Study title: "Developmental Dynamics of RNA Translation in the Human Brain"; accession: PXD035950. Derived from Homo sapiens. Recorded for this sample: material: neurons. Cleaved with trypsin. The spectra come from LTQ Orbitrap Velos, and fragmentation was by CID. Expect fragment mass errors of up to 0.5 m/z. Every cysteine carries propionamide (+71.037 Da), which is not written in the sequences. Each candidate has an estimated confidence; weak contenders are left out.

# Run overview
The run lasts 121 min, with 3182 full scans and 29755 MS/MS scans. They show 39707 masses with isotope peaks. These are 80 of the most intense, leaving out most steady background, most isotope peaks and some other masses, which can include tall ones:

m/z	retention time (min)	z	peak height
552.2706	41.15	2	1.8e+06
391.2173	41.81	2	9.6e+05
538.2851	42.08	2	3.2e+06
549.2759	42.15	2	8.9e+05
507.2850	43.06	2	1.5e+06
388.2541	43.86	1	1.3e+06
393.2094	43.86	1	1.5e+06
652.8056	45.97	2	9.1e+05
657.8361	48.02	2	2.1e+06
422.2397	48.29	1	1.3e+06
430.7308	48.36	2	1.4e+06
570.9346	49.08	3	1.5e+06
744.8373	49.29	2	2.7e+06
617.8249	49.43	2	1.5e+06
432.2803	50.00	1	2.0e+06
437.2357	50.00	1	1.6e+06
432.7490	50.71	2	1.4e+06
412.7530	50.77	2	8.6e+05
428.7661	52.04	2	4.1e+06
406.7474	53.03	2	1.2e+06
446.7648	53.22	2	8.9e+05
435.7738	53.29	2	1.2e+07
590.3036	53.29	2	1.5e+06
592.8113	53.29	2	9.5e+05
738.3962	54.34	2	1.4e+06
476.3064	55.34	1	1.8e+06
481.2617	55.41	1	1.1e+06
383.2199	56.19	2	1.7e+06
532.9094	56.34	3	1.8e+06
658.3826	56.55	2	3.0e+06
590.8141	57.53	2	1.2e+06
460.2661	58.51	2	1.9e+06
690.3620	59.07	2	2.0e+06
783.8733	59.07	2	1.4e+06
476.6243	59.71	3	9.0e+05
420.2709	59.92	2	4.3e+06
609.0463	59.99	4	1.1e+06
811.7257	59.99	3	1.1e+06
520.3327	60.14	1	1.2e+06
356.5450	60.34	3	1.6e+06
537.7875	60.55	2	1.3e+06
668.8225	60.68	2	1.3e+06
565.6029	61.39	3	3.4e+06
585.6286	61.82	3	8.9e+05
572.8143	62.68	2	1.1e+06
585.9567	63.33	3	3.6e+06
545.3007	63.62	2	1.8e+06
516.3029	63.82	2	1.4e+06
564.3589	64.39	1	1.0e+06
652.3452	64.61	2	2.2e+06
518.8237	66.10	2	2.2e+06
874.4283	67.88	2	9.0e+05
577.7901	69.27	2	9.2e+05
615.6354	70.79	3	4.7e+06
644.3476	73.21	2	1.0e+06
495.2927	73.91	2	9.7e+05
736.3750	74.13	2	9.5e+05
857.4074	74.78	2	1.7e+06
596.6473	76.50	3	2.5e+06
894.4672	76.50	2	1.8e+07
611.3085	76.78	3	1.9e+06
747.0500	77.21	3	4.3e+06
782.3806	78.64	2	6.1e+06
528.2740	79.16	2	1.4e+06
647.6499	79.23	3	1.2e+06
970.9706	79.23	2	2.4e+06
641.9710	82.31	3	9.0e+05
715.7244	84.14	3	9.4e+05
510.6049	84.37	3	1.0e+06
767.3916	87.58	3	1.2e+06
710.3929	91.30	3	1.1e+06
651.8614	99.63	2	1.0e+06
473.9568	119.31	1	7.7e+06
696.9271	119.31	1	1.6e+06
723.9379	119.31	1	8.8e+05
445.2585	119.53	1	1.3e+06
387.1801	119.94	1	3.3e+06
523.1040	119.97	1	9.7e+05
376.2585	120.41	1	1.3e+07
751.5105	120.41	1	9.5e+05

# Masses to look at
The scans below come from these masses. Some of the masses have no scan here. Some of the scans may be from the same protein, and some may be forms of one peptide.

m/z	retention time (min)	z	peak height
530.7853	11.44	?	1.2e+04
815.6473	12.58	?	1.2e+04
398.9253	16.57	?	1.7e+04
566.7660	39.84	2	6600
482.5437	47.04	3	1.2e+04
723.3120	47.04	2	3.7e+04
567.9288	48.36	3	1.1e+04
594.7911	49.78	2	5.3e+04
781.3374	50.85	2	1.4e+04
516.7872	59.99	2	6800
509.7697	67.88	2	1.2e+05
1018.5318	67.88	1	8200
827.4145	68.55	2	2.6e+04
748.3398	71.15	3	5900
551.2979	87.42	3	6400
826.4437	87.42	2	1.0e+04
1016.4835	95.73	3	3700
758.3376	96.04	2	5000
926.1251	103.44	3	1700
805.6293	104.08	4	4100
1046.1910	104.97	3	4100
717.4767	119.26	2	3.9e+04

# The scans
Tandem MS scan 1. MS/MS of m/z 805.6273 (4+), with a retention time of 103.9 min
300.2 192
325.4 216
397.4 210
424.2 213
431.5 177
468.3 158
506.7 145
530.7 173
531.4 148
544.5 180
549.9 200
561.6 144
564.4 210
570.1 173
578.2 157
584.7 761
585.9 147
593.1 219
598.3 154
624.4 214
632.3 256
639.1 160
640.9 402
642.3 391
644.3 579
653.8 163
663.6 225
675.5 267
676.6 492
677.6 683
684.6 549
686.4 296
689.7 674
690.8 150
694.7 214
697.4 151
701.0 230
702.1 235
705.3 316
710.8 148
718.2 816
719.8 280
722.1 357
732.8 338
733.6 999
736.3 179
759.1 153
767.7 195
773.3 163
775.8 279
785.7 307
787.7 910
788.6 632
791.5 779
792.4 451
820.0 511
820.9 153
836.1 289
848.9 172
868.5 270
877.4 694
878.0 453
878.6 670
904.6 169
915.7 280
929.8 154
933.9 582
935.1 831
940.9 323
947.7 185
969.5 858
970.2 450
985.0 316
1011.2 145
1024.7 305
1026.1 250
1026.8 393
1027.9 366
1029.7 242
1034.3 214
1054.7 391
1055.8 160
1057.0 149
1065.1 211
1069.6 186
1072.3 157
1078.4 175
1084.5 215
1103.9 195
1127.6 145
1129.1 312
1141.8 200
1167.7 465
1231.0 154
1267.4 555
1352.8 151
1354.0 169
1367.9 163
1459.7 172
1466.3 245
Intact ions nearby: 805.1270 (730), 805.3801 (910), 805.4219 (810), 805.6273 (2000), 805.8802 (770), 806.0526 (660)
Suggested sequence: AAAANLCPGDVILAIDGFGTESM[+15.9949]THADAQDR selected as M+2
Match probability: 85%
Alternatives: none found
Source protein: Isoform 2 of PDZ and LIM domain protein 3 (PDLIM3, Q53GG5-2) (or a close relative)
Fragment matches: 684.6 y19+++, 686.4 b7+, 722.1 y20+++, 732.8 b15++, 791.5 y14++, 820.0 y15++, 877.4 y16++, 933.9 y17++, 969.5 y18++, 1026.1 y19++ or y29+++, 1167.7 b12+, 1354.0 y25++

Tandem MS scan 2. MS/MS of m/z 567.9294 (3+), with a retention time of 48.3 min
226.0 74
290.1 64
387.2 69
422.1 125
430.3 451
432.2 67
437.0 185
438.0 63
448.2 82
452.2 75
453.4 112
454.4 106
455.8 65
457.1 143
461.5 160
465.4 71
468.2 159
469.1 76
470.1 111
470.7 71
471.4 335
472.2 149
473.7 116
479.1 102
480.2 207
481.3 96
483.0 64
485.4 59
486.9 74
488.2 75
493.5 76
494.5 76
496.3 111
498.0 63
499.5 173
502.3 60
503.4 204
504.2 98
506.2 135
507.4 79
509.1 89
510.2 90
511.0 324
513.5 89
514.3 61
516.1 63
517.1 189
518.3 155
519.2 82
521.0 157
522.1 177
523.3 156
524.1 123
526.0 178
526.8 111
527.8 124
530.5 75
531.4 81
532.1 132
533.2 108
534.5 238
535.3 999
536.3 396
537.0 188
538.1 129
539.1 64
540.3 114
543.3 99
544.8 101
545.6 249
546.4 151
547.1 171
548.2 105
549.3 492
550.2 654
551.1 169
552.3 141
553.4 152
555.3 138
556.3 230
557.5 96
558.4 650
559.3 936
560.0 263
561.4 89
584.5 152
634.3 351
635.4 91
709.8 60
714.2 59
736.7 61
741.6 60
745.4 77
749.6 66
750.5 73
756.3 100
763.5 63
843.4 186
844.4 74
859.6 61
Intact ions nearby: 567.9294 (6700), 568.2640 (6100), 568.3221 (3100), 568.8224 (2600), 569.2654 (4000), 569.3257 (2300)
Suggested sequence: GETHLW[+31.9898]SPQVSEDGK
Match probability: 80%
Alternatives: none found
Source protein: Isoform 2 of PDZ and LIM domain protein 3 (PDLIM3, Q53GG5-2) (or a close relative), if the peptide is right
Fragment matches: 430.3 y8++, 448.2 y4+, 473.7 y9++, 535.3 y5+, 536.3 y5+ M+1, 549.3 y14+++, 584.5 b10++, 634.3 y6+, 635.4 y6+ M+1, 756.3 b6+, 843.4 b7+, 844.4 b7+ M+1, 859.6 y8+

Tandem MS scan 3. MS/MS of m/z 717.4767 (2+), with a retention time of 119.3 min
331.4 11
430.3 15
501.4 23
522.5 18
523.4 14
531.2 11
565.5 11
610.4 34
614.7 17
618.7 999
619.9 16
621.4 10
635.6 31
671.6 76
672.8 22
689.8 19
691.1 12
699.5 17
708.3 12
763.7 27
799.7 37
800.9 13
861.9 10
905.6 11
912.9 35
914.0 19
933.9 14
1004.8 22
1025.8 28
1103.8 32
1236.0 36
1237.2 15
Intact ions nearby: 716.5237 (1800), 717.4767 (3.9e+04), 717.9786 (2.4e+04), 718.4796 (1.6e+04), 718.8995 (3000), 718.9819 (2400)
Suggested sequence: VVPILLQGLAVLAK
Match probability: 99%
Alternatives: none found
Source protein: Protein dpy-30 homolog (DPY30, Q9C005)
Fragment matches: 331.4 y3+, 618.7 y12++, 635.6 b6+, 671.6 y7+, 763.7 b7+, 799.7 y8+, 800.9 y8+ M+1, 912.9 y9+, 914.0 y9+ M+1, 1004.8 b10+, 1025.8 y10+, 1103.8 b11+, 1236.0 y12+

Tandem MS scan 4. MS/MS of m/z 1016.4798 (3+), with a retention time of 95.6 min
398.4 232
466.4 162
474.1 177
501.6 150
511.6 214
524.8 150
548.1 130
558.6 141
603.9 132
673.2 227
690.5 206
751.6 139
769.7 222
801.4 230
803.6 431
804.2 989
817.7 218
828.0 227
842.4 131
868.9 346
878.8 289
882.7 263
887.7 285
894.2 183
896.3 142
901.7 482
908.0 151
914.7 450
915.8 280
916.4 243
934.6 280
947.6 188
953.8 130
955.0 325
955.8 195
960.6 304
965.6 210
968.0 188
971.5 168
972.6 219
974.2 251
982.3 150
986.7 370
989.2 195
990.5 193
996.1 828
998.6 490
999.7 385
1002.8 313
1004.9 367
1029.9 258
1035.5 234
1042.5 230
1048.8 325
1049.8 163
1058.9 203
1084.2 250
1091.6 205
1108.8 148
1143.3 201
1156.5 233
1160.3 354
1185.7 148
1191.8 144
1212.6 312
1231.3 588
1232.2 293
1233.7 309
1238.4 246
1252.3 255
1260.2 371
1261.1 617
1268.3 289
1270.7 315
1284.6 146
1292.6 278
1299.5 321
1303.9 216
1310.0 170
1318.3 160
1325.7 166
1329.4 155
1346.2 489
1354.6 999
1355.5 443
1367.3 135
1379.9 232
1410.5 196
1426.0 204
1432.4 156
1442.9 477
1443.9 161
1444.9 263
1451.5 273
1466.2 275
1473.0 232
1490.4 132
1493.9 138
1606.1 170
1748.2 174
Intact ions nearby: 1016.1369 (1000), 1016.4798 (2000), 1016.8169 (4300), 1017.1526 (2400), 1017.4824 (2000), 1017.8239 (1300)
Suggested sequence: EGQDVPLKPDAEYPEW[+31.9898]LFEM[+15.9949]NLGPPK
Match probability: 30%
Alternatives: none found
Source protein: Large ribosomal subunit protein mL54 (MRPL54, Q6P161), if the peptide is right
Fragment matches: 398.4 y4+, 511.6 y5+, 690.5 y11++, 803.6 y13++, 901.7 y8+, 947.6 b9-NH3+, 955.0 y24+++, 1042.5 y17++, 1048.8 y9+, 1049.8 y9+ M+1, 1260.2 y21++, 1310.0 y22++, 1325.7 b22++, 1354.6 b23++, 1367.3 y23++, 1379.9 y11+, 1442.9 b13+, 1443.9 b13+ M+1, 1606.1 y13+

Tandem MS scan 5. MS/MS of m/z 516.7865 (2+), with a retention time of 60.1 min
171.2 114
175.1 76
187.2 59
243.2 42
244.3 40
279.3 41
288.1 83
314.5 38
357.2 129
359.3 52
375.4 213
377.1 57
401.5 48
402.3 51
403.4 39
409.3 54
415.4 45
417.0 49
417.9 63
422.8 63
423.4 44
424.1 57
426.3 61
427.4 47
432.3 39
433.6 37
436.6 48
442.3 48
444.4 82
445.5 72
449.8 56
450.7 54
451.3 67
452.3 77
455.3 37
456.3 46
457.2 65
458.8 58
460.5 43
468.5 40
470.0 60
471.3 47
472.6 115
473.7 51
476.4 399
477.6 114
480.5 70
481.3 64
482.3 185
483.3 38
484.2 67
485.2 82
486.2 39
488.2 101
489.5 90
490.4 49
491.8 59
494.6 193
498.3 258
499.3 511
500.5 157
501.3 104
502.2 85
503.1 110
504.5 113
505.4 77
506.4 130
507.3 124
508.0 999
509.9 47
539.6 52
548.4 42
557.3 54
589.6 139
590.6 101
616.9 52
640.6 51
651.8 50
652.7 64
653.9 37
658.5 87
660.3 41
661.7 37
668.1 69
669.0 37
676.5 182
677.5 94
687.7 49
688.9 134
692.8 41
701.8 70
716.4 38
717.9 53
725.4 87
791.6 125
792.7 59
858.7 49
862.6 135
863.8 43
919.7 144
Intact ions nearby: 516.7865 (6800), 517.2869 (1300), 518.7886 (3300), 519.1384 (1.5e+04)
Suggested sequence: LGADSLTSLR
Match probability: 99%
Alternatives: none found
Source protein: Transcription factor BTF3 homolog 4 (BTF3L4, Q96K17) (or a close relative)
Fragment matches: 171.2 b2+, 357.2 b4+, 375.4 y3+, 426.3 b5-H2O+, 444.4 b5+, 476.4 y4+, 477.6 y4+ M+1, 508.0 prec-H2O++, 589.6 y5+, 658.5 b7+, 676.5 y6+, 677.5 y6+ M+1, 791.6 y7+, 792.7 y7+ M+1, 858.7 b9+, 862.6 y8+, 863.8 y8+ M+1, 919.7 y9+

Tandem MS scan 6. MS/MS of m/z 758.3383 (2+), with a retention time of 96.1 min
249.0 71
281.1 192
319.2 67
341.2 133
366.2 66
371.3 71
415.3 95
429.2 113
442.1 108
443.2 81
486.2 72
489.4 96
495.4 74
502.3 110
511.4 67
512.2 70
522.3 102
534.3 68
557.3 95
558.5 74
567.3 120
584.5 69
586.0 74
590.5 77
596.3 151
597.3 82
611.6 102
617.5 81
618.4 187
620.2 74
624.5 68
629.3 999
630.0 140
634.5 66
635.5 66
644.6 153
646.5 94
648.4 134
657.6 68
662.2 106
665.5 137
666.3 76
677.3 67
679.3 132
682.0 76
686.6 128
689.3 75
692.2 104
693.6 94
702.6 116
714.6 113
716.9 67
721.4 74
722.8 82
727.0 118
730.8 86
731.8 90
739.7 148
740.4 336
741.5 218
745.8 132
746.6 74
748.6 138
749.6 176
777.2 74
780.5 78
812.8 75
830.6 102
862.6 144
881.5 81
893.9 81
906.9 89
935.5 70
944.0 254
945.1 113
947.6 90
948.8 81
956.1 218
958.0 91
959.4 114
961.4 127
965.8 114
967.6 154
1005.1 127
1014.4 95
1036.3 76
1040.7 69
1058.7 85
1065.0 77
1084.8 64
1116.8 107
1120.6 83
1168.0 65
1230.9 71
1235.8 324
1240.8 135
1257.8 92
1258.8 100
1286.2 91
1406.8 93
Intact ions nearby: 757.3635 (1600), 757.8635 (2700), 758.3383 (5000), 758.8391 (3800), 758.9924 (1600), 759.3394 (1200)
Suggested sequence: M[+15.9949]GAPESGLAEYLFD
Match probability: 60%
Alternatives: none found
Source protein: Ferritin heavy chain (FTH1, P02794), if the peptide is right
Fragment matches: 281.1 y2+, 502.3 b5+, 557.3 y4+, 646.5 b7+, 686.6 y5+, 740.4 y6-NH3+, 749.6 prec-H2O++, 830.6 b9+, 959.4 b10+, 1235.8 b12+, 1240.8 y11+

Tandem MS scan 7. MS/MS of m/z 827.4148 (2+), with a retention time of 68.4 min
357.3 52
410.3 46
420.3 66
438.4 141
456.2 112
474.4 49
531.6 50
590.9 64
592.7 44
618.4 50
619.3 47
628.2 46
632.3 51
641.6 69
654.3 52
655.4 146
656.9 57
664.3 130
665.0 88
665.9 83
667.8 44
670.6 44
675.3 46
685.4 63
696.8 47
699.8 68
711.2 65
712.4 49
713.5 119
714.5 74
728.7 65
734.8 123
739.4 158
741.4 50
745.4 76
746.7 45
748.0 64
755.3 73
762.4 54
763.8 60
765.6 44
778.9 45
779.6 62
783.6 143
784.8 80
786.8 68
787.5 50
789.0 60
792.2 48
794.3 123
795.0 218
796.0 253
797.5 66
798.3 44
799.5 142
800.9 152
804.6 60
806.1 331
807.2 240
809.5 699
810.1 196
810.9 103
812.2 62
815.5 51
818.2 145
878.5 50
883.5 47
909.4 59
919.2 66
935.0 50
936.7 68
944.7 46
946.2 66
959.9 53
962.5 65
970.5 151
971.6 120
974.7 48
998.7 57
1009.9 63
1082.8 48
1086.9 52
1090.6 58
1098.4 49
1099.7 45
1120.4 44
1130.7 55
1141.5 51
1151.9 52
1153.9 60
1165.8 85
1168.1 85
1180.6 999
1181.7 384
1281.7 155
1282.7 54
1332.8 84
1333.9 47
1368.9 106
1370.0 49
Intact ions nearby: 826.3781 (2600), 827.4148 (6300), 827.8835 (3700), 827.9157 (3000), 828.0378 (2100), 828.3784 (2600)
Suggested sequence: VSVSTPISEVYESEK
Match probability: 99%
Alternatives: none found
Source protein: Microtubule-associated protein 1 light chain 3 beta 2 (MAP1LC3B2, A6NCE7) (or a close relative)
Fragment matches: 456.2 b5-H2O+, 655.4 y5+, 734.8 y13++, 970.5 y8+, 971.6 y8+ M+1, 1180.6 y10+, 1181.7 y10+ M+1, 1281.7 y11+, 1282.7 y11+ M+1, 1368.9 y12+, 1370.0 y12+ M+1

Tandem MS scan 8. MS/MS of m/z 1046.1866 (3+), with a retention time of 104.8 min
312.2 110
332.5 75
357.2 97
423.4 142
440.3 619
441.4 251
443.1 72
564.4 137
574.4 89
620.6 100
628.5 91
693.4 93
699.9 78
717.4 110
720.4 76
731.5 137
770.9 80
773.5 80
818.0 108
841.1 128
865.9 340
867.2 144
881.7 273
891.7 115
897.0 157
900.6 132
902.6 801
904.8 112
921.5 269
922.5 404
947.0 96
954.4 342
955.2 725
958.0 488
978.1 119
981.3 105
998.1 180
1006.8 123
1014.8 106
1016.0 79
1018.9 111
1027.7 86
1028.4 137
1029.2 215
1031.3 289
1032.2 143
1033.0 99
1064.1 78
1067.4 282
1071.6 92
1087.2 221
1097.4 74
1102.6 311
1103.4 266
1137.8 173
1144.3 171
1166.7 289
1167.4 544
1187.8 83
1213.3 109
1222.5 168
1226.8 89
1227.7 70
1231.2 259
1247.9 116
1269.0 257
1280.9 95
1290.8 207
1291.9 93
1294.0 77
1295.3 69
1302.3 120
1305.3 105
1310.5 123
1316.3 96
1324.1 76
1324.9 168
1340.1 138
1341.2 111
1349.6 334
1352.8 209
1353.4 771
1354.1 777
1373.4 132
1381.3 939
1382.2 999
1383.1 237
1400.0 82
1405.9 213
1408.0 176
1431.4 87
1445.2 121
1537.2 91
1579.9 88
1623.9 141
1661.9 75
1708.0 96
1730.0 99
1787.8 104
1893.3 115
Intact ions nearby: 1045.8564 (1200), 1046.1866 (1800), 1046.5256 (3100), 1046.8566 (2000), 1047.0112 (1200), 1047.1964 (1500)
Suggested sequence: not identified

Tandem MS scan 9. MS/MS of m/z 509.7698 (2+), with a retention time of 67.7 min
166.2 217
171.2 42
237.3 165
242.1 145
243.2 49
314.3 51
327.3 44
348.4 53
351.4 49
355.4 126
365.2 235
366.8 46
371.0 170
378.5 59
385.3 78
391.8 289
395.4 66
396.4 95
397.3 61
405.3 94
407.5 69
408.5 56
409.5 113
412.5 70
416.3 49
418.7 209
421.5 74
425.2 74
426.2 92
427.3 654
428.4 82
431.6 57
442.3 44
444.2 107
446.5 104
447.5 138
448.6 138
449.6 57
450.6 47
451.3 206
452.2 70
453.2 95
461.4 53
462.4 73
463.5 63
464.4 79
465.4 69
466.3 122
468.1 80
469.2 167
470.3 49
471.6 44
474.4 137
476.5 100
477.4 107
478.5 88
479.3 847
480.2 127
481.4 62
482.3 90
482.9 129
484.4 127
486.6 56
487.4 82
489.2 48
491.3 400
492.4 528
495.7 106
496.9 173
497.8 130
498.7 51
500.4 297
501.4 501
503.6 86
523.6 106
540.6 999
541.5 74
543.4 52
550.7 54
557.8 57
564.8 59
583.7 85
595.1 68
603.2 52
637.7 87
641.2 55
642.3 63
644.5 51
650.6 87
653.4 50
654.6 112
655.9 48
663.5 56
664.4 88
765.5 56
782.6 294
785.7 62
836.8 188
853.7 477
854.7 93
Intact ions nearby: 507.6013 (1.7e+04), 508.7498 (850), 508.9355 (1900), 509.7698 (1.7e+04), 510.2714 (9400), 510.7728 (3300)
Suggested sequence: LQLNANQAF
Match probability: 99%
Alternatives: none found
Source protein: Microtubule-associated protein 1 light chain 3 beta 2 (MAP1LC3B2, A6NCE7) (or a close relative)
Fragment matches: 166.2 y1+, 237.3 y2+, 242.1 b2+, 327.3 a3+, 355.4 b3+, 365.2 y3+, 451.3 b4-H2O+, 462.4 y4-NH3+, 469.2 b4+, 470.3 b4+ M+1, 479.3 y4+, 480.2 y4+ M+1, 540.6 b5+, 541.5 b5+ M+1, 654.6 b6+, 664.4 y6+, 765.5 b7-NH3+, 782.6 b7+, 853.7 b8+, 854.7 b8+ M+1

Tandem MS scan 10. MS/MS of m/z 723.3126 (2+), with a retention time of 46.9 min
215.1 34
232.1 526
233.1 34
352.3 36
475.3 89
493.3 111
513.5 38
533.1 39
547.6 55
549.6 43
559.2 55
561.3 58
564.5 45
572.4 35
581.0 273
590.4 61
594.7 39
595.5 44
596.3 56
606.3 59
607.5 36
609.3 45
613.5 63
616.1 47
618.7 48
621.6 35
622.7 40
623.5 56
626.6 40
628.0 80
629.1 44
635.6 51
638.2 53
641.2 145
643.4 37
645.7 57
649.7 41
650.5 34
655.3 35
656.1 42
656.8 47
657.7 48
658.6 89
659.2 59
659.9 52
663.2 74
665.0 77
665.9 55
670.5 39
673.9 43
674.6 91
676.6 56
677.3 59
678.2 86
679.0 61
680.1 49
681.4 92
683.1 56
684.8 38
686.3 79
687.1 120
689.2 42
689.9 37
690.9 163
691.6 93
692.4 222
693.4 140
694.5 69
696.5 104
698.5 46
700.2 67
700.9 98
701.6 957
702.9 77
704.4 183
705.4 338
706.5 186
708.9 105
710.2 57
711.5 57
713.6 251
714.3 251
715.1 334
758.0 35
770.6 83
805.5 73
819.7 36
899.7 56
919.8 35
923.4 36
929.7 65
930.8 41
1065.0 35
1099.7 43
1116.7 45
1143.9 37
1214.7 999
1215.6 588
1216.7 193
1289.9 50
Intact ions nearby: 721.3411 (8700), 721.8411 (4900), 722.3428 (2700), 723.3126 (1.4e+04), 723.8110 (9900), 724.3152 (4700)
Suggested sequence: VGEGFEEETVDGR, carrying a sodium ion in place of a proton (+21.982 Da) at an undetermined site
Match probability: 90%
Alternatives: none found
Source protein: Cellular retinoic acid-binding protein 1 (CRABP1, P29762)
Fragment matches: 215.1 y2-NH3+, 232.1 y2+, 641.2 b6+, 659.2 y6-NH3+, 714.3 prec-H2O++, 805.5 y7+, 1214.7 b11+, 1215.6 b11+ M+1

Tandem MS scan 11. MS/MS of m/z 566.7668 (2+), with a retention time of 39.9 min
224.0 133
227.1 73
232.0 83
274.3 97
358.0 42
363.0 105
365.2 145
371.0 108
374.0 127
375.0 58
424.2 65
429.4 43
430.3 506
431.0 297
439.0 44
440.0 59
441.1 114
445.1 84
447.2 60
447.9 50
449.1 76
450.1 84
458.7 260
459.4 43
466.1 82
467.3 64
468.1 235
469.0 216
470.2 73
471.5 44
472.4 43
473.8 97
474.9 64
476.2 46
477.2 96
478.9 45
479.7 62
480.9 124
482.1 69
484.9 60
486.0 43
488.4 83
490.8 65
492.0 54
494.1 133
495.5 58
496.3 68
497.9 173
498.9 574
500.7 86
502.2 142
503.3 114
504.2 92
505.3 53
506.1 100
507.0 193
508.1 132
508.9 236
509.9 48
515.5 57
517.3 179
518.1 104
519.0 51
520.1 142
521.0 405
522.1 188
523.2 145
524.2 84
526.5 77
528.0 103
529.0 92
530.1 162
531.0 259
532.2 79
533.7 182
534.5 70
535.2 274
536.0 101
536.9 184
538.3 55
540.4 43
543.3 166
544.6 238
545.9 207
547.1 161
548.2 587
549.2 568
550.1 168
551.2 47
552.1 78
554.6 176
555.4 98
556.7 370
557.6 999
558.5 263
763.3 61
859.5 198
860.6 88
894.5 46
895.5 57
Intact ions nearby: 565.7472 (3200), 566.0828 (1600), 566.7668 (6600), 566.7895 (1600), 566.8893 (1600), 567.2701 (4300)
Suggested sequence: WSPQVSEDGK
Match probability: 90%
Alternatives: none found
Source protein: Isoform 2 of PDZ and LIM domain protein 3 (PDLIM3, Q53GG5-2) (or a close relative)
Fragment matches: 274.3 b2+, 371.0 b3+, 430.3 y8++, 473.8 y9++, 535.2 y5+, 557.6 prec-H2O++, 859.5 y8+, 860.6 y8+ M+1

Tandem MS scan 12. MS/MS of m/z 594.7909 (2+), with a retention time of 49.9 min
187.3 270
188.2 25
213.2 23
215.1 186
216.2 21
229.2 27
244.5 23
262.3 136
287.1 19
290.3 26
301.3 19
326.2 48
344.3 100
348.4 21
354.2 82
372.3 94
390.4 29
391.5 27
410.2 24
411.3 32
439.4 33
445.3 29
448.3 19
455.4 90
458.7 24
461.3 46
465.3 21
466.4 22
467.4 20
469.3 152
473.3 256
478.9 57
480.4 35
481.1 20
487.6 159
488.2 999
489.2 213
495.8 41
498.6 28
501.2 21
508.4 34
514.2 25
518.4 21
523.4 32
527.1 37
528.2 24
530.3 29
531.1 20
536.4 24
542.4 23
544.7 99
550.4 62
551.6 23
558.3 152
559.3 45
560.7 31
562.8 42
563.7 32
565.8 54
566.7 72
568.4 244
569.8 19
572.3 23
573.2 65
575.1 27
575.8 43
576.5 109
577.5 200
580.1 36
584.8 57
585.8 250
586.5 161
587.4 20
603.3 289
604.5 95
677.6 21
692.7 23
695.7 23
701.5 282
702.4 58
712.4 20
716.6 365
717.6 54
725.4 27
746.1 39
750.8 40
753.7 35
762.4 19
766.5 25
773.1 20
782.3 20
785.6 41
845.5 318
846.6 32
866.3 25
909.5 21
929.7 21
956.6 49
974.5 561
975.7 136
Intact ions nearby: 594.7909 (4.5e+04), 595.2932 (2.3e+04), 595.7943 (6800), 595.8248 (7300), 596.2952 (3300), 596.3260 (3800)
Suggested sequence: TLEELDPESR
Match probability: 99%
Alternatives: none found
Source protein: Large ribosomal subunit protein mL54 (MRPL54, Q6P161)
Fragment matches: 187.3 a2+, 215.1 b2+, 262.3 y2+, 326.2 b3-H2O+, 344.3 b3+, 445.3 a4+, 455.4 b4-H2O+, 473.3 b4+, 488.2 y4+, 489.2 y4+ M+1, 544.7 y9++, 558.3 a5+, 568.4 b5-H2O+, 585.8 prec-H2O++, 603.3 y5+, 604.5 y5+ M+1, 701.5 b6+, 702.4 b6+ M+1, 716.6 y6+, 717.6 y6+ M+1, 845.5 y7+, 846.6 y7+ M+1, 909.5 b8-H2O+, 974.5 y8+, 975.7 y8+ M+1

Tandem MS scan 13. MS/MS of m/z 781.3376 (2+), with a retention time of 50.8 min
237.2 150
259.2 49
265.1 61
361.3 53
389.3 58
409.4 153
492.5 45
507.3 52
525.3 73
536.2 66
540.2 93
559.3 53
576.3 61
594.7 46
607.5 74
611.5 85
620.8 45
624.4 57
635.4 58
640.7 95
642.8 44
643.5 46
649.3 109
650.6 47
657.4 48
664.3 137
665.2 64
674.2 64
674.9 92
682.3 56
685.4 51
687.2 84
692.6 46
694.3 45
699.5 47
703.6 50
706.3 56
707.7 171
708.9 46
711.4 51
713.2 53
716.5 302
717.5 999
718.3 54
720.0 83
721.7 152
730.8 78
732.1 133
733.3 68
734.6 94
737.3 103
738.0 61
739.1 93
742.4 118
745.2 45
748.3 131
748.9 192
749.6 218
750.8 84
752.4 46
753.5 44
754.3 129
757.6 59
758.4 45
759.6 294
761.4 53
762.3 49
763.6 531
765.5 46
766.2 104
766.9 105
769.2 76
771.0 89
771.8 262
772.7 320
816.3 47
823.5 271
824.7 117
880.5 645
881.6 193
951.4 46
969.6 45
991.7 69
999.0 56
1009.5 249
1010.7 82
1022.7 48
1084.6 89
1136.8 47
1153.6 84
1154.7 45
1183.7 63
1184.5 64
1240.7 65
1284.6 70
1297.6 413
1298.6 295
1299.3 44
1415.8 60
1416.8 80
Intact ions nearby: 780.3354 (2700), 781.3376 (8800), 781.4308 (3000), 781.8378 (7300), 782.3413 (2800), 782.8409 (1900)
Suggested sequence: TYGGCEGPDAMYVK
Match probability: 99%
Alternatives: none found
Source protein: Elongin-C (ELOC, Q15369)
Fragment matches: 237.2 a2+, 265.1 b2+, 361.3 b4-H2O+, 409.4 y3+, 525.3 a5+, 540.2 y4+, 649.3 y12++, 664.3 b6-H2O+, 682.3 b6+, 772.7 prec-H2O++, 823.5 y7+, 880.5 y8+, 881.6 y8+ M+1, 951.4 b9+, 1009.5 y9+, 1010.7 y9+ M+1, 1153.6 b11+, 1154.7 b11+ M+1, 1183.7 y10+, 1297.6 y12+, 1298.6 y12+ M+1

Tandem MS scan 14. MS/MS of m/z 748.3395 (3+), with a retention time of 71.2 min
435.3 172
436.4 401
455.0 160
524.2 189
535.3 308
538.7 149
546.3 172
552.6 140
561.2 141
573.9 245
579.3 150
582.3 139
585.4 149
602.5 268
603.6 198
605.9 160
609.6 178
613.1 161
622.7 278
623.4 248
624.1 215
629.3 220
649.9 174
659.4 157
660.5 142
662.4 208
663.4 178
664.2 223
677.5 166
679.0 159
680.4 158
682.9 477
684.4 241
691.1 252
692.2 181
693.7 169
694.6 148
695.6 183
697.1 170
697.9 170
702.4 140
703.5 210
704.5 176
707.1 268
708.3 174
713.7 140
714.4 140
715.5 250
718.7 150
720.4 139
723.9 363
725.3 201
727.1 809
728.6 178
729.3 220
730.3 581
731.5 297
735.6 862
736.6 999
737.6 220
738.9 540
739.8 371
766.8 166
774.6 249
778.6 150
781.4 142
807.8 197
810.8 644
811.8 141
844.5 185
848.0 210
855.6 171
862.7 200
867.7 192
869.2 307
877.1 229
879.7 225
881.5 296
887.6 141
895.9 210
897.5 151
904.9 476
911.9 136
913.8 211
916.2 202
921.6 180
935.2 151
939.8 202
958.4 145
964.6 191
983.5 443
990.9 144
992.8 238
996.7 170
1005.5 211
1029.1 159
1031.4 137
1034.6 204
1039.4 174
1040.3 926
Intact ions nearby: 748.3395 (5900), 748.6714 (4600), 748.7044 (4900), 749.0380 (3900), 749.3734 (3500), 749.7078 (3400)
Suggested sequence: AM[+31.9898]LSGPGQFAENETNEVNFR
Match probability: 35%
Alternatives: none found
Source protein: Elongin-C (ELOC, Q15369), if the peptide is right
Fragment matches: 435.3 b4+, 436.4 y3+, 535.3 y4+, 682.9 b13++, 735.6 y12++, 774.6 b8+, 778.6 y6+, 879.7 y7+, 921.6 b9+

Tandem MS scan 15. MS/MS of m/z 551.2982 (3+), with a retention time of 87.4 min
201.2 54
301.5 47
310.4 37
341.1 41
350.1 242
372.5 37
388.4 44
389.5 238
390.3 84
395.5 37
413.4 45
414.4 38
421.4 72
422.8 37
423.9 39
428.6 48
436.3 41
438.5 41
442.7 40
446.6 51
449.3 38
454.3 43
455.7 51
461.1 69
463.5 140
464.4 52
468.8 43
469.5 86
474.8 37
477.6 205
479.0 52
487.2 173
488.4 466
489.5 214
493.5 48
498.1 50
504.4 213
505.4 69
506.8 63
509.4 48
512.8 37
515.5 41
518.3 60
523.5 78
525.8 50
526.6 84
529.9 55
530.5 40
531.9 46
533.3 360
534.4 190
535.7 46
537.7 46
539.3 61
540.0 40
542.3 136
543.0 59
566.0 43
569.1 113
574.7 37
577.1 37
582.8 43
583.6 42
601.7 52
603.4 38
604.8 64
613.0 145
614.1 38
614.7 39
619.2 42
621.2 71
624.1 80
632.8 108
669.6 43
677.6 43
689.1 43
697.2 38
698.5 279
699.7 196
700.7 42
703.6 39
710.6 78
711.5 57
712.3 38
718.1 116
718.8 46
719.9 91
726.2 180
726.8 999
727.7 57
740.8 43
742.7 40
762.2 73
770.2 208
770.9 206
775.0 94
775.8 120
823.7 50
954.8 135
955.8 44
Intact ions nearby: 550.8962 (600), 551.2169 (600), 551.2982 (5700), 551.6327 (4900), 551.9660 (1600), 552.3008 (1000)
Suggested sequence: LSGGIDFNQPLVITR with a sodium ion in place of a proton (+21.982 Da) (unlocalised)
Match probability: 90%
Alternatives: none found
Source protein: Isoform 2 of PDZ and LIM domain protein 3 (PDLIM3, Q53GG5-2) (or a close relative)
Fragment matches: 201.2 b2+, 350.1 y6++, 389.5 y3+, 390.3 y3+ M+1, 488.4 y4+, 526.6 b10++, 613.0 y10++, 632.8 b12++, 698.5 y6+, 726.8 y13++, 770.2 y14++

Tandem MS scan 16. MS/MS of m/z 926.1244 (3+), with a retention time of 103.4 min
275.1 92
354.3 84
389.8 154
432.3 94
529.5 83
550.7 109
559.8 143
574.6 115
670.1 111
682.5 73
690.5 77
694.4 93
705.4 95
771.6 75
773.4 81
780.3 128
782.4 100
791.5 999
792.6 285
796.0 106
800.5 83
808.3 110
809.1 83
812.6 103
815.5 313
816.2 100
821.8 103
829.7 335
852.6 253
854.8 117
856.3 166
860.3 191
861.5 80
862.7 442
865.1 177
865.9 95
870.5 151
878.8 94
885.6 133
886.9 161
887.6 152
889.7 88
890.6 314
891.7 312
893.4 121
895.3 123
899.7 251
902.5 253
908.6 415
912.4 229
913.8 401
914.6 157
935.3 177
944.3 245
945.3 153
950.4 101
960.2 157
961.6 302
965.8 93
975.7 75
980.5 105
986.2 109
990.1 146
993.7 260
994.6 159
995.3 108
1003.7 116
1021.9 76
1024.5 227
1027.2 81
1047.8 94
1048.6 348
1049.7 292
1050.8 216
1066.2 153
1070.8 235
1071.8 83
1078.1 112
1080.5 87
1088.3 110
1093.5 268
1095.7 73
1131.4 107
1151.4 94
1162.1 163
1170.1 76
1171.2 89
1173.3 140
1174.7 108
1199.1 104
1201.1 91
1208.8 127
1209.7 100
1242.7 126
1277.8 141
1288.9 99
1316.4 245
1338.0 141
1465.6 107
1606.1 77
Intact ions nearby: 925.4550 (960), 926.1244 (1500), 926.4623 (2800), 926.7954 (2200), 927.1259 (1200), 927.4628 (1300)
Suggested sequence: VDIDDHTDLAIEYEVSAVPTVLAM[+31.9898]K
Match probability: 35%
Alternatives: none found
Source protein: Thioredoxin, mitochondrial (TXN2, Q99757), if the peptide is right
Fragment matches: 574.6 y11++, 694.4 y6+, 773.4 y7-H2O+, 791.5 y7+, 792.6 y7+ M+1, 815.5 b14++, 865.1 b15++, 890.6 y8+, 893.4 b8-H2O+ or y24+++, 908.6 b16++, 944.3 b17++, 961.6 y9+, 993.7 b18++, 1024.5 b9+, 1048.6 y10+, 1049.7 y10+ M+1

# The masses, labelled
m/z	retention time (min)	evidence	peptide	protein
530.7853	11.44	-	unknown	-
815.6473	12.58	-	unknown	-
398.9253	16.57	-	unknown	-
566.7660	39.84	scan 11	WSPQVSEDGK	PDLIM3 (or a close relative)
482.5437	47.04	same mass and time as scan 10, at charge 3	VGEGFEEETVDGR, carrying a sodium ion in place of a proton (+21.982 Da) at an undetermined site	CRABP1
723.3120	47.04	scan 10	VGEGFEEETVDGR, carrying a sodium ion in place of a proton (+21.982 Da) at an undetermined site	CRABP1
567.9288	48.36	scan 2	GETHLW[+31.9898]SPQVSEDGK (uncertain)	PDLIM3 (or a close relative), if the peptide is right
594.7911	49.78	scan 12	TLEELDPESR	MRPL54
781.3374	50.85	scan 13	TYGGCEGPDAMYVK	ELOC
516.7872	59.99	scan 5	LGADSLTSLR	BTF3L4 (or a close relative)
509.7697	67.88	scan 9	LQLNANQAF	MAP1LC3B2 (or a close relative)
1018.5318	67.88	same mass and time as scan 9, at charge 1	LQLNANQAF	MAP1LC3B2 (or a close relative)
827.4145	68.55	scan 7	VSVSTPISEVYESEK	MAP1LC3B2 (or a close relative)
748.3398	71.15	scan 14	AM[+31.9898]LSGPGQFAENETNEVNFR (only a guess)	ELOC, if the peptide is right
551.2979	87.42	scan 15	LSGGIDFNQPLVITR plus a sodium ion in place of a proton (+21.982 Da), site not determined	PDLIM3 (or a close relative)
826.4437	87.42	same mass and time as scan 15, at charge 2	LSGGIDFNQPLVITR plus a sodium ion in place of a proton (+21.982 Da), site not determined	PDLIM3 (or a close relative)
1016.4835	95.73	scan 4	EGQDVPLKPDAEYPEW[+31.9898]LFEM[+15.9949]NLGPPK (only a guess)	MRPL54, if the peptide is right
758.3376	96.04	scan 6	M[+15.9949]GAPESGLAEYLFD (uncertain)	FTH1, if the peptide is right
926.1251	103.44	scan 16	VDIDDHTDLAIEYEVSAVPTVLAM[+31.9898]K (only a guess)	TXN2, if the peptide is right
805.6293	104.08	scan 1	AAAANLCPGDVILAIDGFGTESM[+15.9949]THADAQDR selected as M+2	PDLIM3 (or a close relative)
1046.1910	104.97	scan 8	unknown	-
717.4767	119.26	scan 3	VVPILLQGLAVLAK	DPY30

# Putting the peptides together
- Scans 1, 11 and 15: 3 peptides of Isoform 2 of PDZ and LIM domain protein 3 (PDLIM3, Q53GG5-2). These scans cover residues 17-31, 38-68 and 88-97 of its 316 residues. Each could also come from a close relative. Scan 2 may belong here too.
- Scans 7 and 9: 2 peptides of Microtubule-associated protein 1 light chain 3 beta 2 (MAP1LC3B2, A6NCE7). These scans cover residues 71-79 and 89-103 of its 125 residues. Each could also come from a close relative.